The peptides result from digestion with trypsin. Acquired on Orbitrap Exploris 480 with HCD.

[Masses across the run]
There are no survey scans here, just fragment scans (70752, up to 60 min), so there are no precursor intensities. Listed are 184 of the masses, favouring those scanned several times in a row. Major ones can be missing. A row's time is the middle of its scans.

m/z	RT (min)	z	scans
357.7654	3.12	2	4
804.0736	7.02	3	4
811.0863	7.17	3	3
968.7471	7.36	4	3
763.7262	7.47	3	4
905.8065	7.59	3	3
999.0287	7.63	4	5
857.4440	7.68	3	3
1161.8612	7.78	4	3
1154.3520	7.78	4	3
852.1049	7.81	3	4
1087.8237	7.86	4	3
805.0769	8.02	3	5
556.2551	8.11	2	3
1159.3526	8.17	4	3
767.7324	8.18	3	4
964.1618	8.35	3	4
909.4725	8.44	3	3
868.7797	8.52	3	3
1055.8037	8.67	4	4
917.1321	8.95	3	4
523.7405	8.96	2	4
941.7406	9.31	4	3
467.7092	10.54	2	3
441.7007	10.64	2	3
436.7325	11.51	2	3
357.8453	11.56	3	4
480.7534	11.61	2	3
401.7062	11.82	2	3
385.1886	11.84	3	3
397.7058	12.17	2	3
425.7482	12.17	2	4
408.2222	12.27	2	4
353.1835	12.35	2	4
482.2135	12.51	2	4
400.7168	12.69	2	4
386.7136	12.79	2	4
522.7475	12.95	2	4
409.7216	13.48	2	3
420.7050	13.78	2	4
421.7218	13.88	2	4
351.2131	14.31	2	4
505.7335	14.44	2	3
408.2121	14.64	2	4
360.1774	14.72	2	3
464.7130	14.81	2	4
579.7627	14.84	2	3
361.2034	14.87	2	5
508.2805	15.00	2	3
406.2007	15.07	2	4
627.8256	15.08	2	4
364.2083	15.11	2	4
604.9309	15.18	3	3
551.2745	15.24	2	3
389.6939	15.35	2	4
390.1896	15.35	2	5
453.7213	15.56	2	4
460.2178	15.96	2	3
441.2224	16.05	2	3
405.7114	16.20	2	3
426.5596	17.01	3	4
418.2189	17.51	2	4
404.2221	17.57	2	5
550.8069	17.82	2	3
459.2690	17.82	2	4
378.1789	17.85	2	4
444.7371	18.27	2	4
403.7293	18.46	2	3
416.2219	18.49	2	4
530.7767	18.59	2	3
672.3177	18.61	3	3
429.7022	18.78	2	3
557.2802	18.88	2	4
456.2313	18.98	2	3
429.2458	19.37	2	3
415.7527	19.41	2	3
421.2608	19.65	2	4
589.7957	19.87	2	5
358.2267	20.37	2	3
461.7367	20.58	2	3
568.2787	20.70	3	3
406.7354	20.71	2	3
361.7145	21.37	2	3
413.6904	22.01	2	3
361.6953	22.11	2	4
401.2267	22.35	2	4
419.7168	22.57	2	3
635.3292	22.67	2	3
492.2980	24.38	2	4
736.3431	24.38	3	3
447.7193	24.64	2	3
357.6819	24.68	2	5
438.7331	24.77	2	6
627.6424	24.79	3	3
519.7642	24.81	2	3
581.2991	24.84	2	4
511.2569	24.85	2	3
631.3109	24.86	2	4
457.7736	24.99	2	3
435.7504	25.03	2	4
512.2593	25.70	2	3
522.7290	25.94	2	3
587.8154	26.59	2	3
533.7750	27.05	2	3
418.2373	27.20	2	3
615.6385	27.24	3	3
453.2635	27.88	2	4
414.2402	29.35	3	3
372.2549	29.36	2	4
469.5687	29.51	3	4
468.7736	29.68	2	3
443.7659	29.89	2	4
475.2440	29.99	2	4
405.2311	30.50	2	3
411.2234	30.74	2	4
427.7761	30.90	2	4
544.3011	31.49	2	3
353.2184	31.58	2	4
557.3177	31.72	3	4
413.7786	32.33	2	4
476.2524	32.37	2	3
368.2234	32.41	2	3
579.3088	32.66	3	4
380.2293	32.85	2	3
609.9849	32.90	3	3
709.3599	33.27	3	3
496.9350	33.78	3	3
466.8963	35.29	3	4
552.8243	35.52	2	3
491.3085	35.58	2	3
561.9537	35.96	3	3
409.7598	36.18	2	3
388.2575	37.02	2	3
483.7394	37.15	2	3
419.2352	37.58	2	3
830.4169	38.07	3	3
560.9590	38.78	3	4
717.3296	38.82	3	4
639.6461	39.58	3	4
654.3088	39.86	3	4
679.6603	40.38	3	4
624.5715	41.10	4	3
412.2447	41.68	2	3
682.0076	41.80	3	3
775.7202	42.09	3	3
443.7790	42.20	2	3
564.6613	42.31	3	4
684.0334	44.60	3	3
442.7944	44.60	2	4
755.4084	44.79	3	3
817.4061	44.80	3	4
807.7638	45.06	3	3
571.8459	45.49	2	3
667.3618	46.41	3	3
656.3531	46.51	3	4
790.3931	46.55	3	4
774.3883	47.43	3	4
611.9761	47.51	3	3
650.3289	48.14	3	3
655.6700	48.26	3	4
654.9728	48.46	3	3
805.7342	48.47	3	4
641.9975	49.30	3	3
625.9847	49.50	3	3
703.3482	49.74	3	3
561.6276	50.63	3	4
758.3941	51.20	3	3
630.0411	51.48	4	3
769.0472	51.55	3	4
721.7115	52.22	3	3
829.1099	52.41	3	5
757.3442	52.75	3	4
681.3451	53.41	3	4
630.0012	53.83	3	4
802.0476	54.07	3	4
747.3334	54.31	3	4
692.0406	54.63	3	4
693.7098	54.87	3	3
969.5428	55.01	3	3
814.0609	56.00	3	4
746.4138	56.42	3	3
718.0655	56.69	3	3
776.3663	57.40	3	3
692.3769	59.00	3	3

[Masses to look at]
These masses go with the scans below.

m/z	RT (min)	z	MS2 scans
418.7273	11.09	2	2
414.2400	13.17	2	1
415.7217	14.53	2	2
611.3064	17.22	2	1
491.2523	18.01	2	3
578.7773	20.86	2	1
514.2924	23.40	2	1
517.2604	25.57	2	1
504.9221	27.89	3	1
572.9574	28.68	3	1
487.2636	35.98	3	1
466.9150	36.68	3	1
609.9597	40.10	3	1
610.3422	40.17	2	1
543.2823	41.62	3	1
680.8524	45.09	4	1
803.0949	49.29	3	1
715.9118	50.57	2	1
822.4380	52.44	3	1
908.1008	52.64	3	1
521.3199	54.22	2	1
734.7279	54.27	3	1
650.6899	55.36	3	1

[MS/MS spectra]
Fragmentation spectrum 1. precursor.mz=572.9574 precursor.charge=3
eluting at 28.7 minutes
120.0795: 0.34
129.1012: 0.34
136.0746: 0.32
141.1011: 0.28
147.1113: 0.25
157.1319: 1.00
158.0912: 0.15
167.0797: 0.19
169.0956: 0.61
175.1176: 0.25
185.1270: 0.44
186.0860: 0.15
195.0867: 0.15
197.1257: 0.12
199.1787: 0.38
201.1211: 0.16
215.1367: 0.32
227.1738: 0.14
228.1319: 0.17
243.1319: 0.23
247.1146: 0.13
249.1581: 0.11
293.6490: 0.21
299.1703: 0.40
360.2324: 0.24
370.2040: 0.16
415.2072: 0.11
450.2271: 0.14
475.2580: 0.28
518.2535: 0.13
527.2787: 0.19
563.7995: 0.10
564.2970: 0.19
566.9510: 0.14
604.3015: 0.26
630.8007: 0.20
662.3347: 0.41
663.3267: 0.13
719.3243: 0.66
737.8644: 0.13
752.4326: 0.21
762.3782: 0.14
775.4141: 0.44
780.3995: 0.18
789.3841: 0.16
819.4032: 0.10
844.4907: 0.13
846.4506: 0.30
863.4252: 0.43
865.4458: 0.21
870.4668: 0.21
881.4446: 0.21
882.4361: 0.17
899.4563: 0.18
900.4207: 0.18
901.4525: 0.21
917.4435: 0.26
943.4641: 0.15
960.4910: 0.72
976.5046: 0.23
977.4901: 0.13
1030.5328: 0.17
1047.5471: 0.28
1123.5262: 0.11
What it could be:
1) ELLTHGFTVDEN(+0.98)GRK, probability 98%
Assigned peaks: imm(F) = 120.08; y1-H2O = 129.10; y1 = 147.11; a2 = 215.14; b2 = 243.13; y5-H2O^2 = 293.65; y3 = 360.23; b8^2 = 450.23; y4 = 475.26; p-H2O^3 = 566.95; y5 = 604.30; y11^2 = 630.80; y6 = 719.32; y13^2 = 737.86; b7-H2O = 780.40; b8-H2O = 881.44; b8 = 899.46; y10 = 1123.53

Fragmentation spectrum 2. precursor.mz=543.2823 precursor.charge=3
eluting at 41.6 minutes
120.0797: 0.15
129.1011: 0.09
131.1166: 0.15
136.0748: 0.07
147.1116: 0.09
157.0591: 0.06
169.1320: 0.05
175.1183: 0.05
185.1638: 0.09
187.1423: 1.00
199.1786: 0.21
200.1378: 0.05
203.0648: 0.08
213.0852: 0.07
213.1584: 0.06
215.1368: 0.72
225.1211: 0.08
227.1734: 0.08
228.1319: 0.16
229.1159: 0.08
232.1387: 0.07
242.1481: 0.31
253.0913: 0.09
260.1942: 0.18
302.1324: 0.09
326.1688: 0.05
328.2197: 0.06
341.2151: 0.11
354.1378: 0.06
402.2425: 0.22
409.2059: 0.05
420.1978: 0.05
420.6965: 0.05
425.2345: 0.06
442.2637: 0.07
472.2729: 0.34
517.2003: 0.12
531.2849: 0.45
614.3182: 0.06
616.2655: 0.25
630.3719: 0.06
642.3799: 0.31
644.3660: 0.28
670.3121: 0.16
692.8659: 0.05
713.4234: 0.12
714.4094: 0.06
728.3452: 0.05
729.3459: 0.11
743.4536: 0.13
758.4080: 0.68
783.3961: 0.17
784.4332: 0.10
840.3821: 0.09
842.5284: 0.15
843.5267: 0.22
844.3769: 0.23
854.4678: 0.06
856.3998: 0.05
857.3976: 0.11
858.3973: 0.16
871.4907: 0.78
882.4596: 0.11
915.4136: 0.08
What it could be:
1) DHTYVLDAAGLPDLK, probability 99%
Assigned peaks: y1-H2O = 129.10; imm(Y) = 136.07; y1 = 147.11; int(AGL) = 242.15; b2 = 253.09; y2 = 260.19; int(LPD) = 326.17; b3 = 354.14; y4 = 472.27; b4 = 517.20; b5 = 616.27; y6 = 642.38; b6 = 729.35; b7 = 844.38; b8 = 915.41
Probable co-eluting peptide: TLLNIEGLGR, charge 2, m/z 543.32; its peaks: y1 = 175.12; b2 = 215.14; y2 = 232.14; b3 = 328.22; y4 = 402.24; b4 = 442.26; y5 = 531.28; y6 = 644.37; y7 = 758.41; y8 = 871.49

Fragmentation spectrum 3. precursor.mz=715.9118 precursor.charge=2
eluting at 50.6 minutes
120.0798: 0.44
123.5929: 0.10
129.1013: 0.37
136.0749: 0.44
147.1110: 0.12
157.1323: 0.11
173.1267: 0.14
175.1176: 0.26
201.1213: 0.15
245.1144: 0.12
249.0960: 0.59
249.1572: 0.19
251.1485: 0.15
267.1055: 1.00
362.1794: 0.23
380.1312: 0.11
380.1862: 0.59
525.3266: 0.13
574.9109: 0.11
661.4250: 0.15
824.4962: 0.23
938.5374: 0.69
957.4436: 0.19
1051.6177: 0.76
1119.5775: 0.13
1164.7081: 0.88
What it could be:
1) EHLINYIIFLR, probability 99%
Assigned peaks: imm(F) = 120.08; imm(Y) = 136.07; y1 = 175.12; b2-H2O = 249.10; int(HL) = 251.15; b2 = 267.11; b3-H2O = 362.18; b3 = 380.19; y5 = 661.43; y6 = 824.50; y7 = 938.54; y8 = 1051.62; y9 = 1164.71

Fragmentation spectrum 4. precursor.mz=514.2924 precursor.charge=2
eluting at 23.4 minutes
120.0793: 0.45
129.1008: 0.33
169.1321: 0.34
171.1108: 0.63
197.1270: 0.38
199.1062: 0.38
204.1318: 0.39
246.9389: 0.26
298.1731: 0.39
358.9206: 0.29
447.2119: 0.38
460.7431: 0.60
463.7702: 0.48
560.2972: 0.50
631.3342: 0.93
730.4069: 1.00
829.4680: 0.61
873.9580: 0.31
What it could be:
1) TPVVAIGADGK, probability 99%
Assigned peaks: y1-H2O = 129.10; int(PV-CO) = 169.13; a2 = 171.11; int(PV) = 197.13; b2 = 199.11; y2 = 204.13; b3 = 298.17; y5 = 447.21; y6 = 560.30; y7 = 631.33; y8 = 730.41; y9 = 829.47

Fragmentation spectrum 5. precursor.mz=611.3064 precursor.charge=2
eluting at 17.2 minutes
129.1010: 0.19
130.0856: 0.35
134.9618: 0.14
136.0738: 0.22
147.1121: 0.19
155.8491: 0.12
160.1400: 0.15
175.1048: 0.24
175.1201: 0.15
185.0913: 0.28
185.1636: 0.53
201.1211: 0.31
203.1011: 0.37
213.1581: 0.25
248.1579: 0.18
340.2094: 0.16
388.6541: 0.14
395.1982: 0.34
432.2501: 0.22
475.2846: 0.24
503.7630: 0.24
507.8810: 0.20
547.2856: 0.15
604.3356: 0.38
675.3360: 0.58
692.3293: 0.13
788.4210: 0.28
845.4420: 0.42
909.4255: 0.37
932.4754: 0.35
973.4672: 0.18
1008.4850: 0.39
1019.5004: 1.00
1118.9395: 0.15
What it could be:
1) TTSSGLQDVGTR, probability 99%
Assigned peaks: a2 = 175.10; y1 = 175.12; b2-H2O = 185.09; b2 = 203.10; y4 = 432.25; y5 = 547.29; b7 = 675.34; y7 = 788.42; y8 = 845.44; y9 = 932.48; y10 = 1019.50

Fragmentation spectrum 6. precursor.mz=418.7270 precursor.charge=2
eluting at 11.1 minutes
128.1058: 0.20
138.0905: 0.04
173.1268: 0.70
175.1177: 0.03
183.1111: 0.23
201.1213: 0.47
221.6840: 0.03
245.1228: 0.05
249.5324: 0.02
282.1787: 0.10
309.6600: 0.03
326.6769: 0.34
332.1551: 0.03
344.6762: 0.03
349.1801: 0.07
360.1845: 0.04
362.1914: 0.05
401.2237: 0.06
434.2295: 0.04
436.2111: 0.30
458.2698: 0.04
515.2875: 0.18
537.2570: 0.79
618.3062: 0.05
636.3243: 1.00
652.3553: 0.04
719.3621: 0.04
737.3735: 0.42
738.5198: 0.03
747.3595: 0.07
What it could be:
1) VTVTSSSR, probability 99%
Assigned peaks: a2 = 173.13; y1 = 175.12; b2-H2O = 183.11; b2 = 201.12; y2-NH3 = 245.12; b3-H2O = 282.18; y6-H2O^2 = 309.66; y3-NH3 = 332.16; y3 = 349.18; y7-H2O^2 = 360.18; y4 = 436.21; y5 = 537.26; y6 = 636.32; y7-H2O = 719.36; y7 = 737.37

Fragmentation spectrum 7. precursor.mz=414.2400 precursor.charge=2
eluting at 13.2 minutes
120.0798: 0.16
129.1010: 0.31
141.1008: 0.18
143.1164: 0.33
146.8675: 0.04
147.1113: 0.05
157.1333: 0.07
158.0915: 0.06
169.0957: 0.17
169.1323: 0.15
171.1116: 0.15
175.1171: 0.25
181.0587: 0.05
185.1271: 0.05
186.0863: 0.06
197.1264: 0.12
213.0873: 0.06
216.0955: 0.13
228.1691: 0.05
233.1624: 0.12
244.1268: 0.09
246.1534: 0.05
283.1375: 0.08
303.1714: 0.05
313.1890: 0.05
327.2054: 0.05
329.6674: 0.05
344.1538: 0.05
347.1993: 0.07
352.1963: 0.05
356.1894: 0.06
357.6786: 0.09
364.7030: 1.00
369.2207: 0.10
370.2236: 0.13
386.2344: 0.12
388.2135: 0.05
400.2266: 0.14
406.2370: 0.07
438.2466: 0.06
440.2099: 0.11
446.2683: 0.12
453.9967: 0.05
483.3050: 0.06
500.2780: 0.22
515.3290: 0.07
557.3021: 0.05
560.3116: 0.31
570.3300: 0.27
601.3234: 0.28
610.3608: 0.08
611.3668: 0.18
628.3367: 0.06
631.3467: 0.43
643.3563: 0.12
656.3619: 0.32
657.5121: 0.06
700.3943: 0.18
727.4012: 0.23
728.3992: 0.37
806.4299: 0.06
What it could be:
1) VPANVTAR, probability 99%
Assigned peaks: y1-NH3 = 158.09; a2 = 169.13; y1 = 175.12; b2 = 197.13; y2 = 246.15; int(PAN) = 283.14; y3 = 347.20; y7-NH3^2 = 356.19; y7^2 = 364.70; y4 = 446.27; y5 = 560.31; y6 = 631.35; y7 = 728.40

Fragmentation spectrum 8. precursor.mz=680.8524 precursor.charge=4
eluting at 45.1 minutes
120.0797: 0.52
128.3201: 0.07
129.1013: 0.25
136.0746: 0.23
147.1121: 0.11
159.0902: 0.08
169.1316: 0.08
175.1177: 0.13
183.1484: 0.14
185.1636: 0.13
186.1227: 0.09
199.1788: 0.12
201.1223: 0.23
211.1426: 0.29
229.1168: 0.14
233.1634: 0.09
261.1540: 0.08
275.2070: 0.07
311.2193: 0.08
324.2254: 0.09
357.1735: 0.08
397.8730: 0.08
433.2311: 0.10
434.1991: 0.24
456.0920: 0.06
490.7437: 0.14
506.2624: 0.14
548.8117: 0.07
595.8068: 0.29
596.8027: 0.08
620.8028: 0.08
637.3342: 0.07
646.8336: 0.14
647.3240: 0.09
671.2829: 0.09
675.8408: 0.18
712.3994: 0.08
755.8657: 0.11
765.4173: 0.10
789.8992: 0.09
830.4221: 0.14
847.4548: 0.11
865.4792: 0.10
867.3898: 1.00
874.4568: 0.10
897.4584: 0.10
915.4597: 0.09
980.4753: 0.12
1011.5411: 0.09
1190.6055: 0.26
What it could be:
1) LKHDLQEFIDSTTPLIPVHDEDR with an M+2 precursor, probability 90%
Assigned peaks: imm(F) = 120.08; y1 = 175.12; int(PL-CO) = 183.15; int(DL-CO) = 201.12; int(PL) = 211.14; int(DL) = 229.12; int(PLI) = 324.23; int(DLQ) = 357.17; y7^2 = 434.20; y8^2 = 490.74; b8^2 = 506.26; y10^2 = 595.81; y11-H2O^2 = 637.33; p-H2O^4 = 675.84; b13-H2O^2 = 755.87; y7 = 867.39; y8 = 980.48; y10 = 1190.61

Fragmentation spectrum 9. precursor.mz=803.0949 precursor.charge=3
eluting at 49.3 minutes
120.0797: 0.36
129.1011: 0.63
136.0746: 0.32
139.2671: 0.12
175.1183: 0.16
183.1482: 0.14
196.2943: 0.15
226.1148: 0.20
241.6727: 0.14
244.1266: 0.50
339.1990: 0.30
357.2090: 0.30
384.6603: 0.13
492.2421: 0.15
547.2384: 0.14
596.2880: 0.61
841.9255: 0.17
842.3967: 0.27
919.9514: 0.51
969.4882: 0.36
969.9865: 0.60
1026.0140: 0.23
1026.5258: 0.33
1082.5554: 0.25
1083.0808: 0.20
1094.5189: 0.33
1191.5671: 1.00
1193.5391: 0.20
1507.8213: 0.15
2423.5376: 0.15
What it could be:
1) DKLIVGVFTDKPPFGFVN(+0.98)EAGR, probability 80%
Assigned peaks: imm(F) = 120.08; y1 = 175.12; b2-H2O = 226.11; b2 = 244.13; b3-H2O = 339.20; b3 = 357.21; int(FTDK) = 492.24; y5 = 547.24; y11^2 = 596.29; y15^2 = 841.93; y17^2 = 919.95; y18^2 = 969.49; y18^2 iso1 = 969.99; y19^2 = 1026.01; y20^2 = 1082.56; y10 = 1094.52; y11 = 1191.57

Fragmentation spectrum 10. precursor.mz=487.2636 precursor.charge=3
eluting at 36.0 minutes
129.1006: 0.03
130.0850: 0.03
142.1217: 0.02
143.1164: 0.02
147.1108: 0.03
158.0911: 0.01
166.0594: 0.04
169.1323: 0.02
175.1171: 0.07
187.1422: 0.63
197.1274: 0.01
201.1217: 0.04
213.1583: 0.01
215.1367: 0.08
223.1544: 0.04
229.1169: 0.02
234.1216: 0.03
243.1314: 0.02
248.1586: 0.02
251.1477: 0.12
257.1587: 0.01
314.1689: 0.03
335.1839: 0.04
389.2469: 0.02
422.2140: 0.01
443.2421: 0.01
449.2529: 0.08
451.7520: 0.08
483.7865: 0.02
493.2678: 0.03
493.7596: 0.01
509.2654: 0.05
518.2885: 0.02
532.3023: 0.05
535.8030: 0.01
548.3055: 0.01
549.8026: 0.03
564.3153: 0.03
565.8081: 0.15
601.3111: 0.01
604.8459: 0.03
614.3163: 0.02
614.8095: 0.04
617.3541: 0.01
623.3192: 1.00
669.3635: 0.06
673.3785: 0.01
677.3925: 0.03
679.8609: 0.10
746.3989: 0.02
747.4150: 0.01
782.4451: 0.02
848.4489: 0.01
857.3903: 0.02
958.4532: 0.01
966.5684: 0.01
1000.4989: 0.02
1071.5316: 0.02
What it could be:
1) TIDIDREVETLR, probability 99%
Assigned peaks: y1-NH3 = 158.09; y1 = 175.12; a2 = 187.14; b2-H2O = 197.13; int(ID-CO) = 201.12; b2 = 215.14; int(ID) = 229.12; y3 = 389.25; b7^2 = 422.21; b4 = 443.24; y7^2 = 451.75; y8^2 = 509.27; y4 = 518.29; y9^2 = 565.81; y10-H2O^2 = 614.32; y10-NH3^2 = 614.81; y5 = 617.35; y10^2 = 623.32; y11^2 = 679.86; y6 = 746.40; y8-NH3 = 1000.50; b9 = 1071.53

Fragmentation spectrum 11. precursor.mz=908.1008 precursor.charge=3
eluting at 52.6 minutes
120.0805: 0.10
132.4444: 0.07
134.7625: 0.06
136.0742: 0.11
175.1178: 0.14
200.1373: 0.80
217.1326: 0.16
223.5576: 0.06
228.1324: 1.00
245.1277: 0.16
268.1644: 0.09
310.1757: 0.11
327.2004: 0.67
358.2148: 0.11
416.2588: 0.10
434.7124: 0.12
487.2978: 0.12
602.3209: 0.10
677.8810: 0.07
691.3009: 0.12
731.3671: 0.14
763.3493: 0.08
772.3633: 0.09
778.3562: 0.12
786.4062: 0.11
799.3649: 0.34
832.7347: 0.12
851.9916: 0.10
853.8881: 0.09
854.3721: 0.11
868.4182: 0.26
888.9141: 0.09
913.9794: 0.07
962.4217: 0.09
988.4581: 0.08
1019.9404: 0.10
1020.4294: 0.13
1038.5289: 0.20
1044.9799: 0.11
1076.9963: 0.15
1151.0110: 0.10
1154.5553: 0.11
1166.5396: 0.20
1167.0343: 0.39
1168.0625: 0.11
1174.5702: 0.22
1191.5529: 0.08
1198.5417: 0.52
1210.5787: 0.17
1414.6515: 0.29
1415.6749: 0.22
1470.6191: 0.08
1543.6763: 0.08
What it could be:
1) NLVPFLDM(+15.99)AYQGFGDGIHEDAAAVR, probability 99%
Assigned peaks: imm(F) = 120.08; imm(Y) = 136.07; y1 = 175.12; a2 = 200.14; int(PF-CO) = 217.13; b2 = 228.13; int(PF) = 245.13; b3-NH3 = 310.18; b3 = 327.20; y4 = 416.26; y8^2 = 434.71; y5 = 487.30; y6 = 602.32; y7 = 731.37; y15-NH3^2 = 763.35; y22^3 = 799.36; y8 = 868.42; y17^2 = 888.91; y18^2 = 962.42; y19^2 = 1019.94; y10 = 1038.53; y22-CH4SO^2 = 1166.54; y22-CH4SO^2 iso1 = 1167.03; y22^2 = 1198.54; y12 = 1210.58; y14 = 1414.65

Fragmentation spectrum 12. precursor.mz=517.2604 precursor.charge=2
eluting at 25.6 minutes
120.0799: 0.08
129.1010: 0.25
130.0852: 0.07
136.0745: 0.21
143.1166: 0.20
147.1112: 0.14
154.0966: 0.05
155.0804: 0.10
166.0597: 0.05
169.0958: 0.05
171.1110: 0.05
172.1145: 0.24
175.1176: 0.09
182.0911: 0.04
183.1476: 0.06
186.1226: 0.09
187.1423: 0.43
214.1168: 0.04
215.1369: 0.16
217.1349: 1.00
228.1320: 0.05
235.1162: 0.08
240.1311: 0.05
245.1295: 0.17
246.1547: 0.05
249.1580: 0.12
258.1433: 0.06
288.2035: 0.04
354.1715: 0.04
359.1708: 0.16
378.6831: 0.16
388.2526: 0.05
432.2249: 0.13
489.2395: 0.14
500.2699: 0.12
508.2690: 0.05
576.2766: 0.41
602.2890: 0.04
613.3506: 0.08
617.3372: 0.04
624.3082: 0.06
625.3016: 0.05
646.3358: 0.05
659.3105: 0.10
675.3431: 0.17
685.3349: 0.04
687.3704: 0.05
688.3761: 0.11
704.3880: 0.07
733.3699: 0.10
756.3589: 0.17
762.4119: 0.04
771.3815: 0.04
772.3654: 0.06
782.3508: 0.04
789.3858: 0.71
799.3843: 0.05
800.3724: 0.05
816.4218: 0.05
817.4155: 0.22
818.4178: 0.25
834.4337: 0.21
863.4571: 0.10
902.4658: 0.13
What it could be:
1) MINVSGPGMK, probability 99%
Assigned peaks: y1-H2O = 129.10; y1-NH3 = 130.09; y1 = 147.11; int(GP) = 155.08; int(NV-CO) = 186.12; int(NV) = 214.12; a2 = 217.13; int(IN) = 228.13; b2 = 245.13; b3 = 359.17; y4 = 432.22; y5 = 489.24; y6 = 576.28; b6 = 602.29; y7 = 675.34; b8 = 756.36; y8-H2O = 771.38; y8-NH3 = 772.37; y8 = 789.39; y9 = 902.47

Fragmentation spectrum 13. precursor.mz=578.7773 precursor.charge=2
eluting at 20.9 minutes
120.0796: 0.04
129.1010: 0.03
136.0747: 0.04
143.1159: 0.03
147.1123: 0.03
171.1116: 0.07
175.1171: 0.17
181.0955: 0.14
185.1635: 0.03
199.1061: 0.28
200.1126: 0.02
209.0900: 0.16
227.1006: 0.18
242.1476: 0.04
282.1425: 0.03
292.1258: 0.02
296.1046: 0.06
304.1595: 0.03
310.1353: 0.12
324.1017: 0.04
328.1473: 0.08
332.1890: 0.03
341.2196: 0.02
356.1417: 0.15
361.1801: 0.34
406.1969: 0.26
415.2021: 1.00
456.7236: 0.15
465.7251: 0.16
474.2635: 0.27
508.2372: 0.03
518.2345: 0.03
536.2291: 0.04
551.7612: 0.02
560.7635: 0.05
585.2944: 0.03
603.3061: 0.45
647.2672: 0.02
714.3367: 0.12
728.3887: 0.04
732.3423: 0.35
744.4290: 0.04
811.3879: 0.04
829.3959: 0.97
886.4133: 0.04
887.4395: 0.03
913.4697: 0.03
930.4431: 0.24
What it could be:
1) EPTPEELGER, probability 99%
Assigned peaks: int(LG-CO) = 143.12; int(LG) = 171.11; y1 = 175.12; a2 = 199.11; b2-H2O = 209.09; b2 = 227.10; y2 = 304.16; b3-H2O = 310.14; b3 = 328.15; int(PEE) = 356.14; y3 = 361.18; y7-H2O^2 = 406.20; y7^2 = 415.20; y8-H2O^2 = 456.72; y8^2 = 465.73; y4 = 474.26; b5-H2O = 536.23; y5-H2O = 585.29; y5 = 603.31; y6-H2O = 714.34; y6 = 732.34; y7-H2O = 811.39; y7 = 829.40; y8 = 930.44

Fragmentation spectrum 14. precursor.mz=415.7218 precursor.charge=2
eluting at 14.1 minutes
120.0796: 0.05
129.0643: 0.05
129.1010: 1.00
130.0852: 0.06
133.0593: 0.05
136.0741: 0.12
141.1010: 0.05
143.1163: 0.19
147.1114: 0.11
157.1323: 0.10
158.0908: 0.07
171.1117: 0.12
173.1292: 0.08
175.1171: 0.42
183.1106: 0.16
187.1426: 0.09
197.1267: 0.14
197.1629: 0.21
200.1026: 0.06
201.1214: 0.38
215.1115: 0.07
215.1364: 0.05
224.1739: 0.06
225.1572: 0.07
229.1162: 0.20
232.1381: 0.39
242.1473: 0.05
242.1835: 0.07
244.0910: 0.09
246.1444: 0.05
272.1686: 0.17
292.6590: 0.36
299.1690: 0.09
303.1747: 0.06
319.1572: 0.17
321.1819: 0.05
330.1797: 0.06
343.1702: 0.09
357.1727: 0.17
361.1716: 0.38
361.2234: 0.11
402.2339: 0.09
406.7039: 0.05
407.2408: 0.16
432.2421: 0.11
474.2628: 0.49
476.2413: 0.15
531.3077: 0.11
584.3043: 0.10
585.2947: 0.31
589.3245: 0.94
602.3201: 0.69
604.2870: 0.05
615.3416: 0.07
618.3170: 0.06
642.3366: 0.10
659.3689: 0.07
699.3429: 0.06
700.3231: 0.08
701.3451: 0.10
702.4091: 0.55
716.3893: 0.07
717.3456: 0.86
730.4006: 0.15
What it could be: no peptide assigned

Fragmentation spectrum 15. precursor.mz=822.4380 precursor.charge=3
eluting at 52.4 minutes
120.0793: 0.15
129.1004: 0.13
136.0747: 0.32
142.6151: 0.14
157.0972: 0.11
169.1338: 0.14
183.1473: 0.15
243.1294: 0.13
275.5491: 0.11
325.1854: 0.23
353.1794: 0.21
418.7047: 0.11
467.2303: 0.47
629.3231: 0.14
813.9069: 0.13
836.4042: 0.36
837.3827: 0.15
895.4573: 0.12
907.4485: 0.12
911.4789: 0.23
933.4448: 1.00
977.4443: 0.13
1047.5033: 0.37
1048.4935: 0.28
What it could be:
1) QIQLLEGELPSPINPPSGC(+57.02)VFR(+14.02), probability 35%
Assigned peaks: imm(F) = 120.08; int(PIN) = 325.19; b3-NH3 = 353.18; y7^2 = 418.70; y8^2 = 467.23; y11^2 = 629.32; y7 = 836.40; b8 = 911.48; y8 = 933.44; y9 = 1047.50

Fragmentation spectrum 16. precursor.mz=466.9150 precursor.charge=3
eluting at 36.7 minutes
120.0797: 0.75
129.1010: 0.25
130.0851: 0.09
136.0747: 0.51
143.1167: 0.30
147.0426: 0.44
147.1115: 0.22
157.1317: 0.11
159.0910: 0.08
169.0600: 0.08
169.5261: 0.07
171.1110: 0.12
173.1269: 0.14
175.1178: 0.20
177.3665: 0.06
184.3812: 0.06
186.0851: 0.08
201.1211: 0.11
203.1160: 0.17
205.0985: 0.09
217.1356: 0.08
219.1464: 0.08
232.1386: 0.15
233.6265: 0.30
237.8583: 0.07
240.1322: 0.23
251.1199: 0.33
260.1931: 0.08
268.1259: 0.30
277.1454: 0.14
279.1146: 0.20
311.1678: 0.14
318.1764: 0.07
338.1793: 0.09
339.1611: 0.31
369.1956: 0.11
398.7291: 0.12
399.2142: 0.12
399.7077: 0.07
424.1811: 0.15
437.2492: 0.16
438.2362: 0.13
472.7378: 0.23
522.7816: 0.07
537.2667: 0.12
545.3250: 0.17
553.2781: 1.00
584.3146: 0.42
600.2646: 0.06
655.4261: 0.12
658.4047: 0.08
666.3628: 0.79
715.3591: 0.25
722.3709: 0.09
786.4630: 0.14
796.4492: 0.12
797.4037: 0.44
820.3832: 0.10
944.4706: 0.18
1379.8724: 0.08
What it could be:
1) QGVAVFMLSPHGR, probability 99%
Assigned peaks: imm(F) = 120.08; int(VA-CO) = 143.12; b2-NH3 = 169.06; int(VA) = 171.11; int(LS-CO) = 173.13; y1 = 175.12; b2 = 186.09; int(LS) = 201.12; y2 = 232.14; y4^2 = 233.63; int(FM-CO) = 251.12; b3-NH3 = 268.13; y5^2 = 277.15; int(FM) = 279.11; int(AVF) = 318.18; b4-H2O = 338.18; b4-NH3 = 339.16; y3 = 369.20; b5-H2O = 437.25; b5-NH3 = 438.24; y8^2 = 472.74; y5 = 553.28; b6-H2O = 584.31; y6 = 666.36; b7-H2O = 715.36; y7 = 797.40; y8 = 944.47

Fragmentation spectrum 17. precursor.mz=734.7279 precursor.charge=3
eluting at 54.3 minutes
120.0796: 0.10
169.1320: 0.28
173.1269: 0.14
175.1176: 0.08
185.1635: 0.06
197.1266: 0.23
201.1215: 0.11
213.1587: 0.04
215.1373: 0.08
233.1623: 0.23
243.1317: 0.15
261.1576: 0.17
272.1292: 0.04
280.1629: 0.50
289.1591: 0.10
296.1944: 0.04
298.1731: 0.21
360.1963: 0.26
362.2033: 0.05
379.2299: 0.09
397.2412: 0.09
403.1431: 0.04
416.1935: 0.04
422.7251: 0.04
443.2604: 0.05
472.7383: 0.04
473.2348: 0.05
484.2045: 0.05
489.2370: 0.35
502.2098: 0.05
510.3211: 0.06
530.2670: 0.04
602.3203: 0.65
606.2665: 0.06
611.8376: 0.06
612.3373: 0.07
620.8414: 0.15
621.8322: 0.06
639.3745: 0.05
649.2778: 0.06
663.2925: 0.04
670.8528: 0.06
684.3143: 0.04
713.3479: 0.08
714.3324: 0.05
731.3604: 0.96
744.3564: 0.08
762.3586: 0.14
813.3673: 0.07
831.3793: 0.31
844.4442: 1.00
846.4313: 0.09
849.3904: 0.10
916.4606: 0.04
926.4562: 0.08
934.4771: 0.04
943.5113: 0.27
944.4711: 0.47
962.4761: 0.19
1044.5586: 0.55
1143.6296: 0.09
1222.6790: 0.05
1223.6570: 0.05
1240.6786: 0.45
What it could be:
1) IFTEDGVSIPVTVIEIEANR, probability 99%
Assigned peaks: imm(F) = 120.08; int(PV-CO) = 169.13; int(SI-CO) = 173.13; y1 = 175.12; int(VI-CO) = 185.16; int(PV) = 197.13; int(SI) = 201.12; int(VI) = 213.16; int(IE-CO) = 215.14; a2 = 233.16; int(IE) = 243.13; b2 = 261.16; y2-NH3 = 272.13; int(SIP-H2O) = 280.16; y2 = 289.16; int(SIP) = 298.17; y3 = 360.20; b3 = 362.20; int(VSIP) = 397.24; int(TEDG) = 403.14; y7^2 = 422.73; b4-H2O = 473.23; y4 = 489.24; int(PVTVI) = 510.32; y5 = 602.32; b5 = 606.27; y11-H2O^2 = 611.84; y11-H2O^2 iso1 = 612.34; y11^2 = 620.84; b6 = 663.29; y6-H2O = 713.35; y6-NH3 = 714.33; y6 = 731.36; b7-H2O = 744.36; b7 = 762.36; b8-H2O = 831.38; y7 = 844.44; b8 = 849.39; a9 = 934.48; y8 = 943.51; b9-H2O = 944.47; b9 = 962.48; y9 = 1044.56; y10 = 1143.63; y11-NH3 = 1223.66; y11 = 1240.68

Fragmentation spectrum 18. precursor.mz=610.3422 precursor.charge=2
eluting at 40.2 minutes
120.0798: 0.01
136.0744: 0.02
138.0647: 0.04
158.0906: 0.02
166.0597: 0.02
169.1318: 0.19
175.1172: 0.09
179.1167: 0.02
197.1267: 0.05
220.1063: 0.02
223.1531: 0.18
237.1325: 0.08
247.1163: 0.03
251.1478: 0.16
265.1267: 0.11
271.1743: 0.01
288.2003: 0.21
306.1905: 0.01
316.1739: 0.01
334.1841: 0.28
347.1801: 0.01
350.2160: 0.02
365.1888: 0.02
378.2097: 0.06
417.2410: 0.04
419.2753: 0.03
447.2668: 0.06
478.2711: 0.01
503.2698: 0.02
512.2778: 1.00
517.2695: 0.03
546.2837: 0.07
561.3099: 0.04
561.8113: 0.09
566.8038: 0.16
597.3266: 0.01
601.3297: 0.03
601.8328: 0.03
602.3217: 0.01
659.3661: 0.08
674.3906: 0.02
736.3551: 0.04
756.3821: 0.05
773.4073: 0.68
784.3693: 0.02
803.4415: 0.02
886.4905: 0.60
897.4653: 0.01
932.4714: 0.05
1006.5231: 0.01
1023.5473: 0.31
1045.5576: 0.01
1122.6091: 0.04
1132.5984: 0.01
What it could be:
1) HGITHIIC(+57.02)IR, probability 90%
Assigned peaks: y1-NH3 = 158.09; y1 = 175.12; y2-NH3 = 271.17; y2 = 288.20; b5 = 546.28; y4 = 561.31; p-H2O^2 = 601.33; p-NH3^2 = 601.83; b6 = 659.37; y5 = 674.39; b8 = 932.47; b9 = 1045.56

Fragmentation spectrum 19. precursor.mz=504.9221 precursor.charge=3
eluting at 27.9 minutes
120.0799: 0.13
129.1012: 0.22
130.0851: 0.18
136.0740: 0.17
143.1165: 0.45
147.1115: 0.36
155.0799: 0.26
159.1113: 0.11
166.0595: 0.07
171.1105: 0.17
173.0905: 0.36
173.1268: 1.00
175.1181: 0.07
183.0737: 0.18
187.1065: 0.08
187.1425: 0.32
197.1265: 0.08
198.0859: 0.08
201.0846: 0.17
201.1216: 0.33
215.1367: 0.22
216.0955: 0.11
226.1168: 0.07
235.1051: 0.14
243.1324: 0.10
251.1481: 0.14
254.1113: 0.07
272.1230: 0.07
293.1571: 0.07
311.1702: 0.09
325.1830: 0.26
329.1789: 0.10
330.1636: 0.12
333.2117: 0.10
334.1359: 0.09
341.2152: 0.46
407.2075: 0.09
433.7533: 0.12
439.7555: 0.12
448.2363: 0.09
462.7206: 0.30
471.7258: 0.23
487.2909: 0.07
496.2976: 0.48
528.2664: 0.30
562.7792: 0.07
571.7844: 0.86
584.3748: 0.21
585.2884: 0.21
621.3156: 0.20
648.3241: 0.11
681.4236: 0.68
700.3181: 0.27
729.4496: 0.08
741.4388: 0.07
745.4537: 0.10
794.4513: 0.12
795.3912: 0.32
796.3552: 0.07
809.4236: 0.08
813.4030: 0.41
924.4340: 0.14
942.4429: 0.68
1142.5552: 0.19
What it could be: no confident match

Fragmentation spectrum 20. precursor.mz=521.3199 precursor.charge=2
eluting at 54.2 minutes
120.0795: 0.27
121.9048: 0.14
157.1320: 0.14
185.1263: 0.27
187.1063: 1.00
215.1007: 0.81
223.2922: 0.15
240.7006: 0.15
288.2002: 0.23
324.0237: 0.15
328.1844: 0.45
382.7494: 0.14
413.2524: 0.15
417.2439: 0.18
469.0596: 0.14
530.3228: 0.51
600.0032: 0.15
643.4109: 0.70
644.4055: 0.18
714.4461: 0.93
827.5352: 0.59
What it could be:
1) DVLAILELR, probability 99%
Assigned peaks: int(LA-CO) = 157.13; int(LA) = 185.13; a2 = 187.11; b2 = 215.10; y2 = 288.20; b3 = 328.18; y3 = 417.24; y4 = 530.32; y5 = 643.41; y6 = 714.45; y7 = 827.54

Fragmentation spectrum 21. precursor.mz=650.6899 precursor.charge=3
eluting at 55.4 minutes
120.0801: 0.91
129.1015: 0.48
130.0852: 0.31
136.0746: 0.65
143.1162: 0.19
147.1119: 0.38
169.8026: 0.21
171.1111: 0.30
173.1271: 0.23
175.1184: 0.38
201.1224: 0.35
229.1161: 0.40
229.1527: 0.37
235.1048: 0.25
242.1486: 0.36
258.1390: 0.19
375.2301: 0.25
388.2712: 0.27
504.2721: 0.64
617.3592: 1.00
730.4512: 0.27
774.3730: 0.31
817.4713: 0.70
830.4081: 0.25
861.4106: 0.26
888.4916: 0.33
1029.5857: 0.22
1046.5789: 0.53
What it could be:
1) LDSFIQSIGTASILETVR, probability 90%
Assigned peaks: imm(F) = 120.08; int(IG-CO) = 143.12; int(IG) = 171.11; y1 = 175.12; a2 = 201.12; b2 = 229.12; int(SF) = 235.10; int(IQ) = 242.15; y3 = 375.23; y4 = 504.27; y5 = 617.36; y6 = 730.45; b7-NH3 = 774.37; y7 = 817.47; y8 = 888.49; y10 = 1046.58

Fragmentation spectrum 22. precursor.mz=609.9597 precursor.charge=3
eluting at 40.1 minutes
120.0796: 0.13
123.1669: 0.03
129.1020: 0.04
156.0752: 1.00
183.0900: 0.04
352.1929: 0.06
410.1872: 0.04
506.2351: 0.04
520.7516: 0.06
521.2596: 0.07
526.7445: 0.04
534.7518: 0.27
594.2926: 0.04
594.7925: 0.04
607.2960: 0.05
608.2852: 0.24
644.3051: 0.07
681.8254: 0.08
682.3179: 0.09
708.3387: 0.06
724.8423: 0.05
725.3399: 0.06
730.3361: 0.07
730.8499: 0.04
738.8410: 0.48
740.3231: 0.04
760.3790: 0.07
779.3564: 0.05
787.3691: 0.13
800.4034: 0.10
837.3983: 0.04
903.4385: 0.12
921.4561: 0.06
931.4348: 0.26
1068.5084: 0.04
What it could be:
1) RPENFVGMHFFNPVH, probability 99%
Assigned peaks: imm(F) = 120.08; y1 = 156.08; y3 = 352.19; y8-NH3^2 = 506.24; b9^2 = 534.75; b10^2 = 608.29; b5 = 644.31; b11^2 = 681.83; b12-NH3^2 = 730.34; b12^2 = 738.84; y6 = 760.38; y13-NH3^2 = 779.36; b13^2 = 787.37; b7 = 800.40; a8 = 903.44; b8 = 931.43; b9 = 1068.51

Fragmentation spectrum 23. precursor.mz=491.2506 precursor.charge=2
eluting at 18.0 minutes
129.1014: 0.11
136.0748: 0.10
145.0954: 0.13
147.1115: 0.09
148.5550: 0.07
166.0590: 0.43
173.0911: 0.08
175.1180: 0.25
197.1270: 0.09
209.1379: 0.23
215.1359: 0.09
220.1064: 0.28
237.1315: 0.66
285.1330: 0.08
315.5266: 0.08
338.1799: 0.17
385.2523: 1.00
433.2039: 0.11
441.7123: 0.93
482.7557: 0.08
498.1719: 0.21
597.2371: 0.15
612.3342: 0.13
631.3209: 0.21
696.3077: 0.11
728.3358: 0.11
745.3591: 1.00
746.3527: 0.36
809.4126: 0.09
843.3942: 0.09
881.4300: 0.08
What it could be:
1) VHNMDPLR, probability 99%
Assigned peaks: y1 = 175.12; a2 = 209.14; b2 = 237.13; y3 = 385.25; y7-NH3^2 = 433.20; y7^2 = 441.71; int(HNMD) = 498.17; b5 = 597.24; y5 = 631.32; y6-NH3 = 728.34; y6 = 745.36

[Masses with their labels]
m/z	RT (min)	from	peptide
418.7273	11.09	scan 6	VTVTSSSR
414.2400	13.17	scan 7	VPANVTAR
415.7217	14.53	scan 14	unknown
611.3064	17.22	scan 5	TTSSGLQDVGTR
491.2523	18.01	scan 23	VHNMDPLR
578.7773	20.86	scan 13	EPTPEELGER
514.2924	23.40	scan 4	TPVVAIGADGK
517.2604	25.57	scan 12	MINVSGPGMK
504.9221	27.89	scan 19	unknown
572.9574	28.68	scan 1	ELLTHGFTVDEN(+0.98)GRK
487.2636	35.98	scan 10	TIDIDREVETLR
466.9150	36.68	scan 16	QGVAVFMLSPHGR
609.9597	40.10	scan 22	RPENFVGMHFFNPVH
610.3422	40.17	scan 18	HGITHIIC(+57.02)IR
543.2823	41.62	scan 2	DHTYVLDAAGLPDLK
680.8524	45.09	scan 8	LKHDLQEFIDSTTPLIPVHDEDR with an M+2 precursor
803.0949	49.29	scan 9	DKLIVGVFTDKPPFGFVN(+0.98)EAGR (uncertain)
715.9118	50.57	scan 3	EHLINYIIFLR
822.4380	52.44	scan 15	QIQLLEGELPSPINPPSGC(+57.02)VFR(+14.02) (only a guess)
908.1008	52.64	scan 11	NLVPFLDM(+15.99)AYQGFGDGIHEDAAAVR
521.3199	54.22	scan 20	DVLAILELR
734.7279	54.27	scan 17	IFTEDGVSIPVTVIEIEANR
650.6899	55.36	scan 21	LDSFIQSIGTASILETVR